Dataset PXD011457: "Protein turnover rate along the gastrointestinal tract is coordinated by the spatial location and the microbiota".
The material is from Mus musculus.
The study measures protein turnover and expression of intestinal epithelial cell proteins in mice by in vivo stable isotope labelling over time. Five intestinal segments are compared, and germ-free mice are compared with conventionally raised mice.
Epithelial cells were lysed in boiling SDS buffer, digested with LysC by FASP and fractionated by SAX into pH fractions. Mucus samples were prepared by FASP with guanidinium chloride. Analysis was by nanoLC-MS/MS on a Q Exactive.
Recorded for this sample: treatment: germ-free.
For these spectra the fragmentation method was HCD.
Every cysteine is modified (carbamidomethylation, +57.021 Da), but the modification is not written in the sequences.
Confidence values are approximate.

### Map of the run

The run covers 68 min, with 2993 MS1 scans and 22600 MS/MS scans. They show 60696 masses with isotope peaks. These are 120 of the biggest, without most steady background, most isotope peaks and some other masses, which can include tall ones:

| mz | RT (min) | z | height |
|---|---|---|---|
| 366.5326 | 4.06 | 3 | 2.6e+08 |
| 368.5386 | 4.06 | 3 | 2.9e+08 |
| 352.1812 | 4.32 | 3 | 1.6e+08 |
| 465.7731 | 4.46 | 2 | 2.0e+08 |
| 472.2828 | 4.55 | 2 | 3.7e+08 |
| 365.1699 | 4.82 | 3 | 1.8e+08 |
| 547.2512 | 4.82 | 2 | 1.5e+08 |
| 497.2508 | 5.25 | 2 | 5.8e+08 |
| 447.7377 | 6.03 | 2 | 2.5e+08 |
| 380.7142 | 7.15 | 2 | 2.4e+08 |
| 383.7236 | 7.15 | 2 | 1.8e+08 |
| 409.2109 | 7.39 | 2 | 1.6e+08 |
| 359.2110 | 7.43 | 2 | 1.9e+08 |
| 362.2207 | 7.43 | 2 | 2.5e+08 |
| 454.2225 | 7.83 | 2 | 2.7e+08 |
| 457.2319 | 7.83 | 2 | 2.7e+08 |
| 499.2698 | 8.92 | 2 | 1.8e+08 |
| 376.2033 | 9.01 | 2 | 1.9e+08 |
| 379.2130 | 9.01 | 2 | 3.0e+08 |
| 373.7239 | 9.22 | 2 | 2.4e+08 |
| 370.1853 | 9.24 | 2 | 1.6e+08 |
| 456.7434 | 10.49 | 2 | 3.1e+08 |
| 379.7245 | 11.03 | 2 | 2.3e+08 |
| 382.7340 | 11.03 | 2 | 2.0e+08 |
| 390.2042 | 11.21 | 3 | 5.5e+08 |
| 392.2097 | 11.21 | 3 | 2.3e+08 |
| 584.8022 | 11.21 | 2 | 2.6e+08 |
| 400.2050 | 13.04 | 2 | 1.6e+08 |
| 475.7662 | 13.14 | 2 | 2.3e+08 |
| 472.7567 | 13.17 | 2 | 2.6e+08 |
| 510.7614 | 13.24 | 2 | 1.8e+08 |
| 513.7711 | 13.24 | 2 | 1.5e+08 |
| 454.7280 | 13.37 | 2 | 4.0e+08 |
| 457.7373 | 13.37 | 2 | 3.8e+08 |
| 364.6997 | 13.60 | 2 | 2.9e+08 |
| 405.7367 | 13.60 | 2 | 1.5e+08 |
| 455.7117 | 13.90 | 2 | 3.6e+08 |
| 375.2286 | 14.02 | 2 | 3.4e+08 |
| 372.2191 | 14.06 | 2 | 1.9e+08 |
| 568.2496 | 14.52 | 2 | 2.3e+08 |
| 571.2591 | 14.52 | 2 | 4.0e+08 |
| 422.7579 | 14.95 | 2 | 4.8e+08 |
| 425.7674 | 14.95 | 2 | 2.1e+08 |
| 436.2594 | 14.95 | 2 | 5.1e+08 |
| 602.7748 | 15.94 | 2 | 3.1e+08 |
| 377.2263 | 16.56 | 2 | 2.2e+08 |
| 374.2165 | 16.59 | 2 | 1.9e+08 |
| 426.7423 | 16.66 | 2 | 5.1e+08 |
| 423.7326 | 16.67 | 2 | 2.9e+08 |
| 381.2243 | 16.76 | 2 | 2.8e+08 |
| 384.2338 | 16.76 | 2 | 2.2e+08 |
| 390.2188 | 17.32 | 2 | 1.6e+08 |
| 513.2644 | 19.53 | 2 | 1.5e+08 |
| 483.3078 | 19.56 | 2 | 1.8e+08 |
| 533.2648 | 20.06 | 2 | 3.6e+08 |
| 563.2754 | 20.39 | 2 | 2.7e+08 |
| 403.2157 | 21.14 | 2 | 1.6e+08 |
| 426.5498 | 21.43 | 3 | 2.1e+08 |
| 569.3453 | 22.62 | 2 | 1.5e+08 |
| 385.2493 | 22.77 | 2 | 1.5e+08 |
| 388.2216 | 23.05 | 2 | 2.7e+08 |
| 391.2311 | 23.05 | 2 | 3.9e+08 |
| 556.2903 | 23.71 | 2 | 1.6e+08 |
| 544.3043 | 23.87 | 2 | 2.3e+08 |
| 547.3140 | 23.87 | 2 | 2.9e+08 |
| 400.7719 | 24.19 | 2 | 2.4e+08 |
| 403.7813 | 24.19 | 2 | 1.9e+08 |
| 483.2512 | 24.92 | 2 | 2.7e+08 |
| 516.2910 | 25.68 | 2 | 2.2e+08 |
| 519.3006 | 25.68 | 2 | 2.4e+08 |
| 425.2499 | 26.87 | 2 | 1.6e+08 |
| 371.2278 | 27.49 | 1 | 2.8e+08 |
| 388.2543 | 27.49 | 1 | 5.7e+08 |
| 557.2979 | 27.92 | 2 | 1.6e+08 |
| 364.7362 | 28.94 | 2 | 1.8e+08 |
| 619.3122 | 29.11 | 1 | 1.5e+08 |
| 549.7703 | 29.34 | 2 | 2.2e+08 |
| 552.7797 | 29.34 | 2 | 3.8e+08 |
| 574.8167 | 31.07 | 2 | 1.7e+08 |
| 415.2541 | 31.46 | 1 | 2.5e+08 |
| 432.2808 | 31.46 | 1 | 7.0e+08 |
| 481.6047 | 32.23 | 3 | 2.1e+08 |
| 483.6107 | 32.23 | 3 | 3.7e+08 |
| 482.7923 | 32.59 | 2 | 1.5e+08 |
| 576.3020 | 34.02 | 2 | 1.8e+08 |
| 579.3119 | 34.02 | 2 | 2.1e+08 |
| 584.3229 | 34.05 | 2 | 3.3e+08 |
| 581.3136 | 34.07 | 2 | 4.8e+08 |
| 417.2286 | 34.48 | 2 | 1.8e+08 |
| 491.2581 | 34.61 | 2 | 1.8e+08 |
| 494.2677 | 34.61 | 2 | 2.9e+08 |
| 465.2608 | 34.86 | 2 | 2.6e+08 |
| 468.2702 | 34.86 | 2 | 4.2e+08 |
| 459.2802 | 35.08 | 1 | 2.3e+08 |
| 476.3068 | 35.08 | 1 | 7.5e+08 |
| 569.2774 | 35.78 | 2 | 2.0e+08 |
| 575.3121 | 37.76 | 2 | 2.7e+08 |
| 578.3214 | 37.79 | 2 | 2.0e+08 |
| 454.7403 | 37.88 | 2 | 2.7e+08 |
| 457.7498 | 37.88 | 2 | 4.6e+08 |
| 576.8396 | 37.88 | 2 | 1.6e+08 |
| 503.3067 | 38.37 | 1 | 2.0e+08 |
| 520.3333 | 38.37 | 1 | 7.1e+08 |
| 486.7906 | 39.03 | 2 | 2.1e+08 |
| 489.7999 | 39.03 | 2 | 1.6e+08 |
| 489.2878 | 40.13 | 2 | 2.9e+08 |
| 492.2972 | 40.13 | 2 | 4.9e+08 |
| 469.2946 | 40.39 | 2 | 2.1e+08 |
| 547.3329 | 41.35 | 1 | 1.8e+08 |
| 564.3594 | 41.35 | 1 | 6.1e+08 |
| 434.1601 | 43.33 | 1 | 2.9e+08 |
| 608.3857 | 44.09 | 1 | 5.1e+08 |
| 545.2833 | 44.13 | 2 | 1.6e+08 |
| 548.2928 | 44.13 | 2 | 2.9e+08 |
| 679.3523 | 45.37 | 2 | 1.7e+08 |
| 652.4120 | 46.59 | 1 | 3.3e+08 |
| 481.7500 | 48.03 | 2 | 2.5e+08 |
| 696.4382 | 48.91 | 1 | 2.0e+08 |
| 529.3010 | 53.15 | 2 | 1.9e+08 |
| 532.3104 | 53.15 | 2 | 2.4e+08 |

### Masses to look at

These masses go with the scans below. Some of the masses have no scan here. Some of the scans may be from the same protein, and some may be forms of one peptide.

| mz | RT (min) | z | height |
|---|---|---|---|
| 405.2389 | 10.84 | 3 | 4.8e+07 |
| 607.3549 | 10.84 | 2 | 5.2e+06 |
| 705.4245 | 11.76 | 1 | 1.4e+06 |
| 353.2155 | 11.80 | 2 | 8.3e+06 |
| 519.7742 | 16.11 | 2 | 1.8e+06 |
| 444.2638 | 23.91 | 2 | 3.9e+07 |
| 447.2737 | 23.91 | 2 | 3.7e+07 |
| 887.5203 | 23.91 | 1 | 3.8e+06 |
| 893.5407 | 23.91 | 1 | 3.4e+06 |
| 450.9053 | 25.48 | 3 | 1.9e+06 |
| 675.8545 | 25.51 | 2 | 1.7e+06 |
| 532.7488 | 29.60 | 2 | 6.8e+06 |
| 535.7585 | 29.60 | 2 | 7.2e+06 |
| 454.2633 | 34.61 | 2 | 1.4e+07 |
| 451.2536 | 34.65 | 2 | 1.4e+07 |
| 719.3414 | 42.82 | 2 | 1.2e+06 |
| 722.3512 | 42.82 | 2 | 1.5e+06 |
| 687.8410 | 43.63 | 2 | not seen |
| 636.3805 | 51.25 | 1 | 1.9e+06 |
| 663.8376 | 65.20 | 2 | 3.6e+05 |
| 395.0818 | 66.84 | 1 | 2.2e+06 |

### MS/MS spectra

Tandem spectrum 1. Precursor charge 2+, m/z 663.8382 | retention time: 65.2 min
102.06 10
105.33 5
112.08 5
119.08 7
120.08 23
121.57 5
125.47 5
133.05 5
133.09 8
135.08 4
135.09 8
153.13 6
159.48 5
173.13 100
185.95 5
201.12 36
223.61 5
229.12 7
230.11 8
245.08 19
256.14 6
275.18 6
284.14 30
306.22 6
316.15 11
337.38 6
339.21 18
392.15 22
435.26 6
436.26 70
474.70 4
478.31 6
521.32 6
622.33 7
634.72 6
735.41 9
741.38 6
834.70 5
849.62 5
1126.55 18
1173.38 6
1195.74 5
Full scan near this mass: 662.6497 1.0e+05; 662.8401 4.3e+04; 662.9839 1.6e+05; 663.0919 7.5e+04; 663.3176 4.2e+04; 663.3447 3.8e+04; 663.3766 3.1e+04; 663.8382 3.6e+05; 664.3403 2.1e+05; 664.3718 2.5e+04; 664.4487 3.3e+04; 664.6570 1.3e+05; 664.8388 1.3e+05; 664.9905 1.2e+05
Suggested sequence: SLDEFLADPWK(+6.02) [0.99]
Interpreted peaks: Imm-E 102.06; Imm-F 120.08; y1 153.13; a2 173.13; b2 201.12; internal LD 229.12; internal DE 245.08; internal PW-CO 256.14; internal PW 284.14; b3 316.15; y2 339.21; internal DEF 392.15; y3 436.26; y5 622.33; y6 735.41; y9 1126.55

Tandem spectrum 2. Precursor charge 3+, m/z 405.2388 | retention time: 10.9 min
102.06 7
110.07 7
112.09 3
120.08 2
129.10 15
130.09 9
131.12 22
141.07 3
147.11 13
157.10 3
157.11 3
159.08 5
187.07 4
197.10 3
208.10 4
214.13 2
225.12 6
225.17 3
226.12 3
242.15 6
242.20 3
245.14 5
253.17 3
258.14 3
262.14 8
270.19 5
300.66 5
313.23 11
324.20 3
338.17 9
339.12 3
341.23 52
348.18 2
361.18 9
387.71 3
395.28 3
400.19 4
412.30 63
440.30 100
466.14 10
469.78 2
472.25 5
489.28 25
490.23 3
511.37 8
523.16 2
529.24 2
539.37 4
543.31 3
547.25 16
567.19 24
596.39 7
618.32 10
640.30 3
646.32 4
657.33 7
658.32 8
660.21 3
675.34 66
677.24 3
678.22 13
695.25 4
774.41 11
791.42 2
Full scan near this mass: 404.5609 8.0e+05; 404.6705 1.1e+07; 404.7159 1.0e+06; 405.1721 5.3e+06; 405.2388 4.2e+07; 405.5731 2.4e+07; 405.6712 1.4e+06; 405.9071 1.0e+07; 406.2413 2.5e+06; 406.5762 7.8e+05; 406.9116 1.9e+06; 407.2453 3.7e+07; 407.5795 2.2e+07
Suggested sequence: RIAVVGEGREK [0.99]
Interpreted peaks: Imm-E 102.06; Imm-R-NH3 112.09; y1-H2O 129.10; y1-NH3 130.09; y1 147.11; internal VG 157.10; internal GE-CO 159.08; internal GE 187.07; internal GR 214.13; a2 242.20; y4^2+ 245.14; b2-NH3 253.17; y2-H2O 258.14; b2 270.19; y5-H2O^2+ 300.66; a3 313.23; b3-NH3 324.20; y6^2+ 338.17; b3 341.23; y7^2+ 387.71; internal GEGR 400.19; a4 412.30; b4 440.30; b9^2+ 469.78; y4-NH3 472.25; y4 489.28; a5 511.37; b5 539.37; b6 596.39; y5 618.32; y6-H2O 657.33; y6-NH3 658.32; y6 675.34; y7 774.41

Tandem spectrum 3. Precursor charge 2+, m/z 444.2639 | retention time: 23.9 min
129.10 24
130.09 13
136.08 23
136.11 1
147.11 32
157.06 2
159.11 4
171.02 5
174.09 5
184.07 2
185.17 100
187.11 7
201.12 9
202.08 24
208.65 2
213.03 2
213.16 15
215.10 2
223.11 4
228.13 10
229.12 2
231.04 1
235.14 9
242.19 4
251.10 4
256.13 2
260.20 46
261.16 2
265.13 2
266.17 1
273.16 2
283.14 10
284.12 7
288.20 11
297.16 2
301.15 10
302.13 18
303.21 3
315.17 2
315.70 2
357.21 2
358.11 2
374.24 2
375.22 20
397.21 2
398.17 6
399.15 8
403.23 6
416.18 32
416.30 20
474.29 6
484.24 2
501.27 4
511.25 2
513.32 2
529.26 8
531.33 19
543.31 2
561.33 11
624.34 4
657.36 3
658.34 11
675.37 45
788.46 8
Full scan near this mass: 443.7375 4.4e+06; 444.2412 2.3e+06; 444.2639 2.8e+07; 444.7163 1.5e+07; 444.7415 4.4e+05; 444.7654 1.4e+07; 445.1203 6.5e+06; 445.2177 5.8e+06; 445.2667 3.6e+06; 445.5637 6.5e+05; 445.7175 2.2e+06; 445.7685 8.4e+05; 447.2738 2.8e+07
Suggested sequence: VINSVDIK [0.99]
Interpreted peaks: y1-H2O 129.10; y1-NH3 130.09; y1 147.11; internal SV-CO 159.11; internal NS-CO 174.09; internal NS-H2O 184.07; a2 185.17; internal SV 187.11; internal DI-CO 201.12; internal NS 202.08; b2 213.16; internal VD 215.10; internal IN 228.13; internal DI 229.12; y2-H2O 242.19; y2 260.20; internal NSV-H2O 283.14; internal SVD-H2O 284.12; internal INS-H2O 297.16; internal NSV 301.15; internal SVD 302.13; internal INS 315.17; y3-H2O 357.21; y3 375.22; b4-NH3 397.21; internal NSVD 416.18; y4 474.29; y5-H2O 543.31; y5 561.33; y6-H2O 657.36; y6-NH3 658.34; y6 675.37; y7 788.46

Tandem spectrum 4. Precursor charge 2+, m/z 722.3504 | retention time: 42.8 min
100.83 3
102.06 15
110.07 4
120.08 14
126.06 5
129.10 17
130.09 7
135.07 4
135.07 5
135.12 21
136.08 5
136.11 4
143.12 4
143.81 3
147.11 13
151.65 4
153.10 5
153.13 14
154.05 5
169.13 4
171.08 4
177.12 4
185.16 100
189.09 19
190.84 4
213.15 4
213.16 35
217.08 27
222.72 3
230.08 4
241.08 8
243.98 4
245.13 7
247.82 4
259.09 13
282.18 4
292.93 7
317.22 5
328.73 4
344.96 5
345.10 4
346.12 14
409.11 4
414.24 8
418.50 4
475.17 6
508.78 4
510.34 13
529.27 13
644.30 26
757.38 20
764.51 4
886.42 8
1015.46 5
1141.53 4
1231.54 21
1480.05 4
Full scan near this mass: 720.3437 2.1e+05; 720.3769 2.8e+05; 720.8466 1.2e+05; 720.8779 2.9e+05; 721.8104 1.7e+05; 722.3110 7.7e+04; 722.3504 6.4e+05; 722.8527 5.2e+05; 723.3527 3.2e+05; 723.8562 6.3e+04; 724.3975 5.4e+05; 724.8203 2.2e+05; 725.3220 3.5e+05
Suggested sequence: VLSEEEIDDNFK(+6.02) [0.99]
Interpreted peaks: Imm-E 102.06; Imm-F 120.08; y1-H2O 135.12; y1-NH3 136.11; y1 153.13; a2 185.16; internal SE-CO 189.09; b2 213.16; internal SE 217.08; internal DN 230.08; internal EE-H2O 241.08; internal EE 259.09; b3-H2O 282.18; internal DDN 345.10; internal SEE 346.12; y3 414.24; internal SEEE 475.17; y4 529.27; y5 644.30; y6 757.38; y7 886.42; y8 1015.46; y10 1231.54

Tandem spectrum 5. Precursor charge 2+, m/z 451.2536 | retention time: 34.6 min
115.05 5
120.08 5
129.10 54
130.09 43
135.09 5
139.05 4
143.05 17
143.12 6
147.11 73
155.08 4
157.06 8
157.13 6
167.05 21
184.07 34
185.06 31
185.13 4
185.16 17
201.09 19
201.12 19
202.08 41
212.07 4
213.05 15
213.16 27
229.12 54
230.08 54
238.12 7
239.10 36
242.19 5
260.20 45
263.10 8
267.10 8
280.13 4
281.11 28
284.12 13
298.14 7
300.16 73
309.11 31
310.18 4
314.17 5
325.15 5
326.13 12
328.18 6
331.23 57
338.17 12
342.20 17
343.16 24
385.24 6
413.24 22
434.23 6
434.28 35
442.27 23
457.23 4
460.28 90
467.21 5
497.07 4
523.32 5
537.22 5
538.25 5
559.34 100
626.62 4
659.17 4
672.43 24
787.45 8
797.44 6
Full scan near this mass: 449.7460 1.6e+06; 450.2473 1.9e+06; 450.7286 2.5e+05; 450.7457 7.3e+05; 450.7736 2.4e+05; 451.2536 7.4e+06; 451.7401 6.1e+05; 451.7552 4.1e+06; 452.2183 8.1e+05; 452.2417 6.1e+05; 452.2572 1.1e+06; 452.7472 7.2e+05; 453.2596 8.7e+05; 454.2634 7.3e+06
Suggested sequence: NDLVEALK [0.99]
Interpreted peaks: y1-H2O 129.10; y1-NH3 130.09; y1 147.11; internal AL-CO 157.13; internal AL 185.13; internal LV-CO 185.16; internal EA 201.09; internal DL-CO 201.12; a2 202.08; b2-H2O 212.07; b2-NH3 213.05; internal LV 213.16; internal DL 229.12; b2 230.08; y2-H2O 242.19; y2 260.20; internal VEA 300.16; internal EAL 314.17; b3-H2O 325.15; b3-NH3 326.13; internal DLV 328.18; y3 331.23; internal LVE 342.20; b3 343.16; internal LVEA 413.24; y4-H2O 442.27; internal DLVE 457.23; y4 460.28; y5 559.34; y6 672.43; y7 787.45

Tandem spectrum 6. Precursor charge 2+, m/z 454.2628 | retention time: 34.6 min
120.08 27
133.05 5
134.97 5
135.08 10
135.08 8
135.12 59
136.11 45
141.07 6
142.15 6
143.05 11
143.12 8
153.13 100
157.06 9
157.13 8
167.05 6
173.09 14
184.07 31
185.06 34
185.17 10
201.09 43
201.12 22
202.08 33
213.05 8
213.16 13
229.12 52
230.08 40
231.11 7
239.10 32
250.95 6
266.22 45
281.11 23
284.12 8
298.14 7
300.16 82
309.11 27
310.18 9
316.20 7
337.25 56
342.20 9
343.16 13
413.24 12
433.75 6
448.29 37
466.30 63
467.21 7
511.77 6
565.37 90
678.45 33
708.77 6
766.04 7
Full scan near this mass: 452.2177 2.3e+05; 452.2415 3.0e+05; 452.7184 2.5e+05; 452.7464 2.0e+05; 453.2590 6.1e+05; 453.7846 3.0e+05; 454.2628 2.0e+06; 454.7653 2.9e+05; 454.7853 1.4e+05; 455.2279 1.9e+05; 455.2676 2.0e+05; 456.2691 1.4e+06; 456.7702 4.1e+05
Against scan 5, this peptide measures about 6.02 Da heavier. Shared peaks include that scan's b2 and b3. Shifted by that mass: scan 5's y1 to 153.13, y2 to 266.22, y3 to 337.25, y4 to 466.30, y5 to 565.37.
Suggested sequence: NDLVEALK(+6.02) [0.99]
Interpreted peaks: y1-H2O 135.12; y1-NH3 136.11; y1 153.13; internal EA-CO 173.09; internal LV-CO 185.17; internal EA 201.09; internal DL-CO 201.12; a2 202.08; b2-NH3 213.05; internal LV 213.16; internal DL 229.12; b2 230.08; y2 266.22; internal VEA 300.16; y3 337.25; internal LVE 342.20; b3 343.16; internal LVEA 413.24; y4-H2O 448.29; y4 466.30; y5 565.37; y6 678.45

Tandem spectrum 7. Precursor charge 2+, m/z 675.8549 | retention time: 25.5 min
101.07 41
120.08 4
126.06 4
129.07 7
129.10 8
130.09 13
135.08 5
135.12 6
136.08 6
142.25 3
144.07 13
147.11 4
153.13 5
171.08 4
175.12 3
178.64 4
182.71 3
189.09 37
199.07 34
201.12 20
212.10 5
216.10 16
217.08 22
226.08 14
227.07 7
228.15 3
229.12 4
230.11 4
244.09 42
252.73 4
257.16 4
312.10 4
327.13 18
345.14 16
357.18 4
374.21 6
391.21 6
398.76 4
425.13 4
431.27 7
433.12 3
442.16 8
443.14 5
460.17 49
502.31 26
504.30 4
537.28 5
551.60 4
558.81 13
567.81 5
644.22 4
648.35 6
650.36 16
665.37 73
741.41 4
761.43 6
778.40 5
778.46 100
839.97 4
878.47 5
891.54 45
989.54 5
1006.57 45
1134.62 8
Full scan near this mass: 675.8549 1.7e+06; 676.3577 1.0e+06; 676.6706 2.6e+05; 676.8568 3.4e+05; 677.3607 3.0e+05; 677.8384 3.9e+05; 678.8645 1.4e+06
Suggested sequence: DTQDILYARQK [0.99]
Interpreted peaks: Imm-Q 101.07; y1-H2O 129.10; y1-NH3 130.09; Imm-Y 136.08; y1 147.11; a2 189.09; b2-H2O 199.07; internal DI-CO 201.12; internal TQ-H2O 212.10; internal QD-CO 216.10; b2 217.08; internal AR 228.15; internal DI 229.12; internal TQ 230.11; internal QD 244.09; y2-H2O 257.16; b3-H2O 327.13; b3 345.14; internal QDI 357.18; internal YAR 391.21; y3 431.27; b4-H2O 442.16; b4-NH3 443.14; b4 460.17; y4 502.31; internal LYAR 504.30; y9-H2O^2+ 558.81; y9^2+ 567.81; y5-NH3 648.35; y5 665.37; y6-NH3 761.43; y6 778.46; y7 891.54; y8-NH3 989.54; y8 1006.57; y9 1134.62

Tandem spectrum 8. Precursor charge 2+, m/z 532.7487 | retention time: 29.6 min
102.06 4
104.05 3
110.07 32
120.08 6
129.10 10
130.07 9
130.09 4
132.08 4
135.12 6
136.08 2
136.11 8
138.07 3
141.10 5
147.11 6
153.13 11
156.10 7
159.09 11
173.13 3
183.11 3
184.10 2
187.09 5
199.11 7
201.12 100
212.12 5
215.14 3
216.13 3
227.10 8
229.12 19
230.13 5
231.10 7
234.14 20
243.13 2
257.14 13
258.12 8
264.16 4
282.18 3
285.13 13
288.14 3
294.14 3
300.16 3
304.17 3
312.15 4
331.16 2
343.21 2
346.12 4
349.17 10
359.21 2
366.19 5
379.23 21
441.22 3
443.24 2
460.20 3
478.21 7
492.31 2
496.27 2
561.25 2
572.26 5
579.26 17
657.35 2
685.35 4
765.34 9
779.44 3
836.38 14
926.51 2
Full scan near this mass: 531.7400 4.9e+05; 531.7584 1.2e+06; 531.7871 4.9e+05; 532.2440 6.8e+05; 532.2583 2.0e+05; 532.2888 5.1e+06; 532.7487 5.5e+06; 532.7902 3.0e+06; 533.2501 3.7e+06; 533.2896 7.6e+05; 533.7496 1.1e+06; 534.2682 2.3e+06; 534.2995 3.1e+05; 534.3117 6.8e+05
Suggested sequence: DIAWTEDSK [0.99]
Interpreted peaks: Imm-E 102.06; y1-H2O 129.10; y1-NH3 130.09; y1 147.11; Imm-W 159.09; a2 201.12; y2-H2O 216.13; b2 229.12; internal AW-CO 230.13; y4-NH3^2+ 231.10; y2 234.14; internal AW 258.12; internal WT 288.14; b3 300.16; y3-H2O 331.16; internal TED 346.12; y3 349.17; y4-H2O 460.20; y4 478.21; y5-H2O 561.25; y5 579.26; y6 765.34; y7 836.38

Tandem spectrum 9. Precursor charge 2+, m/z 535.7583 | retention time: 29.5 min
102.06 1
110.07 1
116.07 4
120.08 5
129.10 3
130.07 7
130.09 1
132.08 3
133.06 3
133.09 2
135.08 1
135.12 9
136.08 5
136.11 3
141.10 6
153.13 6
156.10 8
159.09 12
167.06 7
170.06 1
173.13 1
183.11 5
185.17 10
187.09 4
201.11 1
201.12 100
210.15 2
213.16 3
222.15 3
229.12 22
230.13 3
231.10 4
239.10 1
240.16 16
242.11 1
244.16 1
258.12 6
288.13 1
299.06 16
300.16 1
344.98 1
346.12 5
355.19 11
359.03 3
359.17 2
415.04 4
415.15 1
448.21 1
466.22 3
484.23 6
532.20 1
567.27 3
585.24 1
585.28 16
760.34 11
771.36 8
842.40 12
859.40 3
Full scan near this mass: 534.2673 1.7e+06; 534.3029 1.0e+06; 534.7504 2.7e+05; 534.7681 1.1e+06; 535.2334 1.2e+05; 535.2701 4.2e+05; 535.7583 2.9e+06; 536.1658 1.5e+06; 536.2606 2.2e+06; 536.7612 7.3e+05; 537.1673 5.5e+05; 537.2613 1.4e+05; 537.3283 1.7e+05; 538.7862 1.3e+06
Against scan 8, this peptide measures about 6.02 Da heavier. Recurring here: that scan's b2 and b3. Shifted by that mass: that scan's y1 to 153.13, y2 to 240.16, y3 to 355.19, y4 to 484.23, y5 to 585.28.
Suggested sequence: DIAWTEDSK(+6.02) [0.99]
Interpreted peaks: Imm-E 102.06; y1-H2O 135.12; y1-NH3 136.11; y1 153.13; Imm-W 159.09; a2 201.12; y2-H2O 222.15; b2 229.12; internal AW-CO 230.13; internal TE 231.10; y2 240.16; internal AW 258.12; internal WT 288.13; b3 300.16; internal TED 346.12; y3 355.19; internal AWT 359.17; y4-H2O 466.22; y4 484.23; internal WTED 532.20; y5-H2O 567.27; y5 585.28; y6 771.36; y7 842.40

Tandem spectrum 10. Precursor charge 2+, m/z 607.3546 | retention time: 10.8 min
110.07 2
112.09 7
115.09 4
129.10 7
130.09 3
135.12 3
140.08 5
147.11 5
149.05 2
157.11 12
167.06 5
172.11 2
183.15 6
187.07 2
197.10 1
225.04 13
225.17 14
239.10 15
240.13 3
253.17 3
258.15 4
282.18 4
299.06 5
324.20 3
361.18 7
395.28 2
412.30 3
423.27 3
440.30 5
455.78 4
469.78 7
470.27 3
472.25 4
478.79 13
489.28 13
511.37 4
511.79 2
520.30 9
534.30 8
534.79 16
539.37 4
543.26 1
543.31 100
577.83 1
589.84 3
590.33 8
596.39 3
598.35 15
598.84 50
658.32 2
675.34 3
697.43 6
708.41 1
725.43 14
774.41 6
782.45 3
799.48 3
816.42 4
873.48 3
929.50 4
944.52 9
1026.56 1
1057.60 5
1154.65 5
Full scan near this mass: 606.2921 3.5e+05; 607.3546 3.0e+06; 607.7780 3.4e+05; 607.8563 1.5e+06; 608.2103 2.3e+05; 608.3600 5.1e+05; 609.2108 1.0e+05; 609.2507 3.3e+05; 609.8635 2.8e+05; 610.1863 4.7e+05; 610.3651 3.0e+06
The same neutral mass as scan 2, at another charge and at about the same time. Shared peaks include that scan's b4, b5, b6, b9^2+, y1, y4, y6 and y7.
Suggested sequence: RIAVVGEGREK [0.99]
Interpreted peaks: Imm-R-NH3 112.09; y1-H2O 129.10; y1-NH3 130.09; y1 147.11; b2-NH3 253.17; y2-H2O 258.15; b3-NH3 324.20; a4 412.30; b4-NH3 423.27; b4 440.30; b9^2+ 469.78; y4-NH3 472.25; y4 489.28; a5 511.37; y10-H2O^2+ 520.30; b10^2+ 534.30; b5 539.37; b6 596.39; precursor-H2O^2+ 598.35; precursor-NH3^2+ 598.84; y6-NH3 658.32; y6 675.34; a7 697.43; b7-NH3 708.41; b7 725.43; y7 774.41; b8 782.45; y8 873.48; y9 944.52; y10 1057.60

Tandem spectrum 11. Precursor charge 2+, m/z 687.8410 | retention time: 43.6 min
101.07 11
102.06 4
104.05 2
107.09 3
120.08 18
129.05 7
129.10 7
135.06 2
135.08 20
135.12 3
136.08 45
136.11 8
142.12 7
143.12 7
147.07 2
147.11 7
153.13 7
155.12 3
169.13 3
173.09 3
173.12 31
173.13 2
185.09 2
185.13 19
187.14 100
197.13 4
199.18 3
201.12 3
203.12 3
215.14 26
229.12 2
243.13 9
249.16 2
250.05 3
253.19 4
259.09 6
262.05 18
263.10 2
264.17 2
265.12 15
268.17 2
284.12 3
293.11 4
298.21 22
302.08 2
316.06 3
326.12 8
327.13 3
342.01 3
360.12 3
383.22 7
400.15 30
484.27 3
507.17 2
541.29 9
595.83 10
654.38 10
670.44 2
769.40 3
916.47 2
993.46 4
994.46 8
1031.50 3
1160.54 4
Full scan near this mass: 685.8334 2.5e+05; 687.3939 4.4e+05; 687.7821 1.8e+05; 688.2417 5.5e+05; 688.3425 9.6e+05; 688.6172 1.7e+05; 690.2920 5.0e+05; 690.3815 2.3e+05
Suggested sequence: TLEDFDLGTTEK(+6.02) [0.99]
Interpreted peaks: Imm-E 102.06; Imm-F 120.08; y1-H2O 135.12; y1-NH3 136.11; y1 153.13; a2 187.14; b2-H2O 197.13; b2 215.14; y2-H2O 264.17; y3 383.22; y4 484.27; internal EDFD 507.17; y5 541.29; y6 654.38; y7 769.40; y8 916.47; y9 1031.50; y10 1160.54

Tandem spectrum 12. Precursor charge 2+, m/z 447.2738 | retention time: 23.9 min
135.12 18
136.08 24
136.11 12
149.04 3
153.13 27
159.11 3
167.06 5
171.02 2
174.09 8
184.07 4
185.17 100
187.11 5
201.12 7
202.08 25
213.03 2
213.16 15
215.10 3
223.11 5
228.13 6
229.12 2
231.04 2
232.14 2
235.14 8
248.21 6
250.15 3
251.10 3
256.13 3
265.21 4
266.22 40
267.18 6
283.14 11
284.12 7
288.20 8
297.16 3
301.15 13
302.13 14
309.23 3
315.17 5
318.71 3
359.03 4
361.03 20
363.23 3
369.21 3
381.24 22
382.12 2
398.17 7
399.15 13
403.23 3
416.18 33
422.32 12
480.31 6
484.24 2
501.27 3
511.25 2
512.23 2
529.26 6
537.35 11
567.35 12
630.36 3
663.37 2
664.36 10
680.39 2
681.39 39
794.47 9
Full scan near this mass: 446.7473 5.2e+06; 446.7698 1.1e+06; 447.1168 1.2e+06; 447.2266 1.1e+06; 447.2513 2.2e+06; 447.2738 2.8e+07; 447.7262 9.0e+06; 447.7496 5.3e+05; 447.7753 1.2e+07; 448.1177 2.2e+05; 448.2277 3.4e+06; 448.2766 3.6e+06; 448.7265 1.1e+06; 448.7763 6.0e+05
Against scan 3, this peptide measures about 6.02 Da heavier. Shared peaks include that scan's b2. Moved by the same mass: scan 3's y1 to 153.13, y2 to 266.22, y3 to 381.24, y4 to 480.31, y5 to 567.35.
Suggested sequence: VINSVDIK(+6.02) [0.99]
Interpreted peaks: y1-H2O 135.12; y1-NH3 136.11; y1 153.13; internal SV-CO 159.11; internal NS-CO 174.09; internal NS-H2O 184.07; a2 185.17; internal SV 187.11; internal DI-CO 201.12; internal NS 202.08; b2 213.16; internal VD 215.10; internal IN 228.13; internal DI 229.12; y2-H2O 248.21; y2 266.22; internal NSV-H2O 283.14; internal SVD-H2O 284.12; internal INS-H2O 297.16; internal NSV 301.15; internal SVD 302.13; internal INS 315.17; y3-H2O 363.23; y3 381.24; internal NSVD 416.18; y4 480.31; y5 567.35; y6-H2O 663.37; y6-NH3 664.36; y6 681.39; y7 794.47

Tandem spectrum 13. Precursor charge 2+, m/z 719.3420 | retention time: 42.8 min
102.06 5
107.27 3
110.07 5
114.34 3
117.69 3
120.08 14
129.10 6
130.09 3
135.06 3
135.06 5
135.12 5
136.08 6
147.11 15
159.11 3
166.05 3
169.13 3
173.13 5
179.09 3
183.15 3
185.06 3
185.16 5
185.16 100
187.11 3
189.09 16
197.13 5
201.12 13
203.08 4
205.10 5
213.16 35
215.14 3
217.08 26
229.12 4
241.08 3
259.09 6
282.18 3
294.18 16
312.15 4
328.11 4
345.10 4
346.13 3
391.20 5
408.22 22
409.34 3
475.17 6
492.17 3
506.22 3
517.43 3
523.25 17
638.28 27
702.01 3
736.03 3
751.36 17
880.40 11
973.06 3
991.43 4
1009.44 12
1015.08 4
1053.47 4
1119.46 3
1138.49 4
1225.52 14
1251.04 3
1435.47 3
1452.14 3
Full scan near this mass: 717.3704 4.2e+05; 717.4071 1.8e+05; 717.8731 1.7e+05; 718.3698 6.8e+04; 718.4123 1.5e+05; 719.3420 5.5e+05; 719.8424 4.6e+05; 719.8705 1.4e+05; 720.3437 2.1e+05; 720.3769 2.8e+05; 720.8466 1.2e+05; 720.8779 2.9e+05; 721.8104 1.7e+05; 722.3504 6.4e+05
Compared with scan 4, this peptide measures about 6.02 Da lighter. Recurring here: scan 4's b2. Shifted by that mass: that scan's y1 to 147.11, y3 to 408.22, y4 to 523.25, y5 to 638.28, y6 to 751.36.
Suggested sequence: VLSEEEIDDNFK [0.99]
Interpreted peaks: Imm-E 102.06; Imm-F 120.08; y1-H2O 129.10; y1-NH3 130.09; y1 147.11; internal LS-CO 173.13; a2 185.16; internal SE-CO 189.09; internal LS 201.12; b2 213.16; internal SE 217.08; internal ID 229.12; internal EE-H2O 241.08; internal EE 259.09; b3-H2O 282.18; y2 294.18; internal SEE-H2O 328.11; internal DDN 345.10; internal SEE 346.13; y3-NH3 391.20; y3 408.22; internal SEEE 475.17; internal DDNF 492.17; y4-NH3 506.22; y4 523.25; y5 638.28; y6 751.36; y7 880.40; y8-H2O 991.43; y8 1009.44; y9 1138.49; y10 1225.52

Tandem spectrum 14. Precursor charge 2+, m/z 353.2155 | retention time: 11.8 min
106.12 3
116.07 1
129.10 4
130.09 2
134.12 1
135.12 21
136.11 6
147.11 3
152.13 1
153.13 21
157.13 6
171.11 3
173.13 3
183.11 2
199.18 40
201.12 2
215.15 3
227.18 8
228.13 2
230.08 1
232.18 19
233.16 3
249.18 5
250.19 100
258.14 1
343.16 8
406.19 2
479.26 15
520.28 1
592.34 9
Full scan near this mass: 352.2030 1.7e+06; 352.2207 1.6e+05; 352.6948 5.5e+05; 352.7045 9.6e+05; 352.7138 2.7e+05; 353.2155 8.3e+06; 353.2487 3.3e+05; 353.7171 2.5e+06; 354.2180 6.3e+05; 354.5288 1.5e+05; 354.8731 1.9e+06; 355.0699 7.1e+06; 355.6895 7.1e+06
Suggested sequence: ILGGDPK(+6.02) [0.98]
Interpreted peaks: y1-H2O 135.12; y1-NH3 136.11; y1 153.13; internal LG 171.11; a2 199.18; b2 227.18; internal LGG 228.13; internal GGD 230.08; y2-H2O 232.18; y2-NH3 233.16; y2 250.19; internal LGGD 343.16; y5 479.26; y6 592.34

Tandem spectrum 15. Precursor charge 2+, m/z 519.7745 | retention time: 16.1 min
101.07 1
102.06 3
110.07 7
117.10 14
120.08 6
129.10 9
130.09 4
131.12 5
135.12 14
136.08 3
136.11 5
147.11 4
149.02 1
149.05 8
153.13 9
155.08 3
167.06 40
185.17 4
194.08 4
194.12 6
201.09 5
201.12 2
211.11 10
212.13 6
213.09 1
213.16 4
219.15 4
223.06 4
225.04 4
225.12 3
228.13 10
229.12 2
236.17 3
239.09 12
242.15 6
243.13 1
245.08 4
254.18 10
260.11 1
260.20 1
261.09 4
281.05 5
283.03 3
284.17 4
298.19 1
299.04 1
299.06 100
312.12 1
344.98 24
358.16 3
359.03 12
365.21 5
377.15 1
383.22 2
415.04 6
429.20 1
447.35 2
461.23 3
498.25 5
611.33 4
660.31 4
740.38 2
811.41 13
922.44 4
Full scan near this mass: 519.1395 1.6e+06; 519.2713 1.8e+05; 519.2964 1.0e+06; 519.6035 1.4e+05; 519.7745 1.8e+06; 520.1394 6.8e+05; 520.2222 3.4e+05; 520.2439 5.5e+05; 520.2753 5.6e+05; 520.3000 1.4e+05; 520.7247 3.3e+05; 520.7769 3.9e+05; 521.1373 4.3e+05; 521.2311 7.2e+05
Suggested sequence: VQAELDETK(+6.02) [0.99]
Interpreted peaks: Imm-Q 101.07; Imm-E 102.06; y1-H2O 135.12; y1-NH3 136.11; y1 153.13; b2-NH3 211.11; b2 228.13; y2-H2O 236.17; y2 254.18; y3-H2O 365.21; y3 383.22; y8-H2O^2+ 461.23; y4 498.25; y5 611.33; y6 740.38; y7 811.41; y8-NH3 922.44

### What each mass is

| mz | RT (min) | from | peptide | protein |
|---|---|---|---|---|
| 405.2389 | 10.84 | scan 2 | RIAVVGEGREK | Wdr1 |
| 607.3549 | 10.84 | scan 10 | RIAVVGEGREK | Wdr1 |
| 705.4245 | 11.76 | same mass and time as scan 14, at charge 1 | ILGGDPK(+6.02) | Wdr1 |
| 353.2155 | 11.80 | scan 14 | ILGGDPK(+6.02) | Wdr1 |
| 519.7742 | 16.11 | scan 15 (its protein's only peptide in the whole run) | VQAELDETK(+6.02) | Ykt6 (rests on one peptide) |
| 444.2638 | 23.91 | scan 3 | VINSVDIK | Wdr1 |
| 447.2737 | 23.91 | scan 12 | VINSVDIK(+6.02) | Wdr1 |
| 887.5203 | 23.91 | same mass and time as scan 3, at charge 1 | VINSVDIK | Wdr1 |
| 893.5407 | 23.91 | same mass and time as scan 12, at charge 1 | VINSVDIK(+6.02) | Wdr1 |
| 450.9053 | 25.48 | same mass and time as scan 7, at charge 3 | DTQDILYARQK | Clybl |
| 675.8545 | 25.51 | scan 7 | DTQDILYARQK | Clybl |
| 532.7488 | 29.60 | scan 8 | DIAWTEDSK | Wdr1 |
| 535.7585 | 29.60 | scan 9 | DIAWTEDSK(+6.02) | Wdr1 |
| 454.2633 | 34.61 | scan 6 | NDLVEALK(+6.02) | Capzb (or a close relative) |
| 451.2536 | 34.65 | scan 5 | NDLVEALK | Capzb (or a close relative) |
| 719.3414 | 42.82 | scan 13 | VLSEEEIDDNFK | Capn1 |
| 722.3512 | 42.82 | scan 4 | VLSEEEIDDNFK(+6.02) | Capn1 |
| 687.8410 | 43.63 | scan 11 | TLEDFDLGTTEK(+6.02) | Clybl |
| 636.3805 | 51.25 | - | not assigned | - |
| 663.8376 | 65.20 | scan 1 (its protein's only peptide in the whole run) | SLDEFLADPWK(+6.02) | Gal3st2 (rests on one peptide) |
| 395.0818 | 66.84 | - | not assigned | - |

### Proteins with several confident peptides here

- Scans 2, 3, 8, 9, 10, 12 and 14: 4 peptides of WD repeat-containing protein 1 (Wdr1, O88342). These scans cover residues 22-28, 107-126 and 148-155 of its 606 residues.
- Scans 7 and 11: 2 peptides of Citramalyl-CoA lyase, mitochondrial (Clybl, Q8R4N0). These scans cover residues 91-102 and 216-226 of its 338 residues.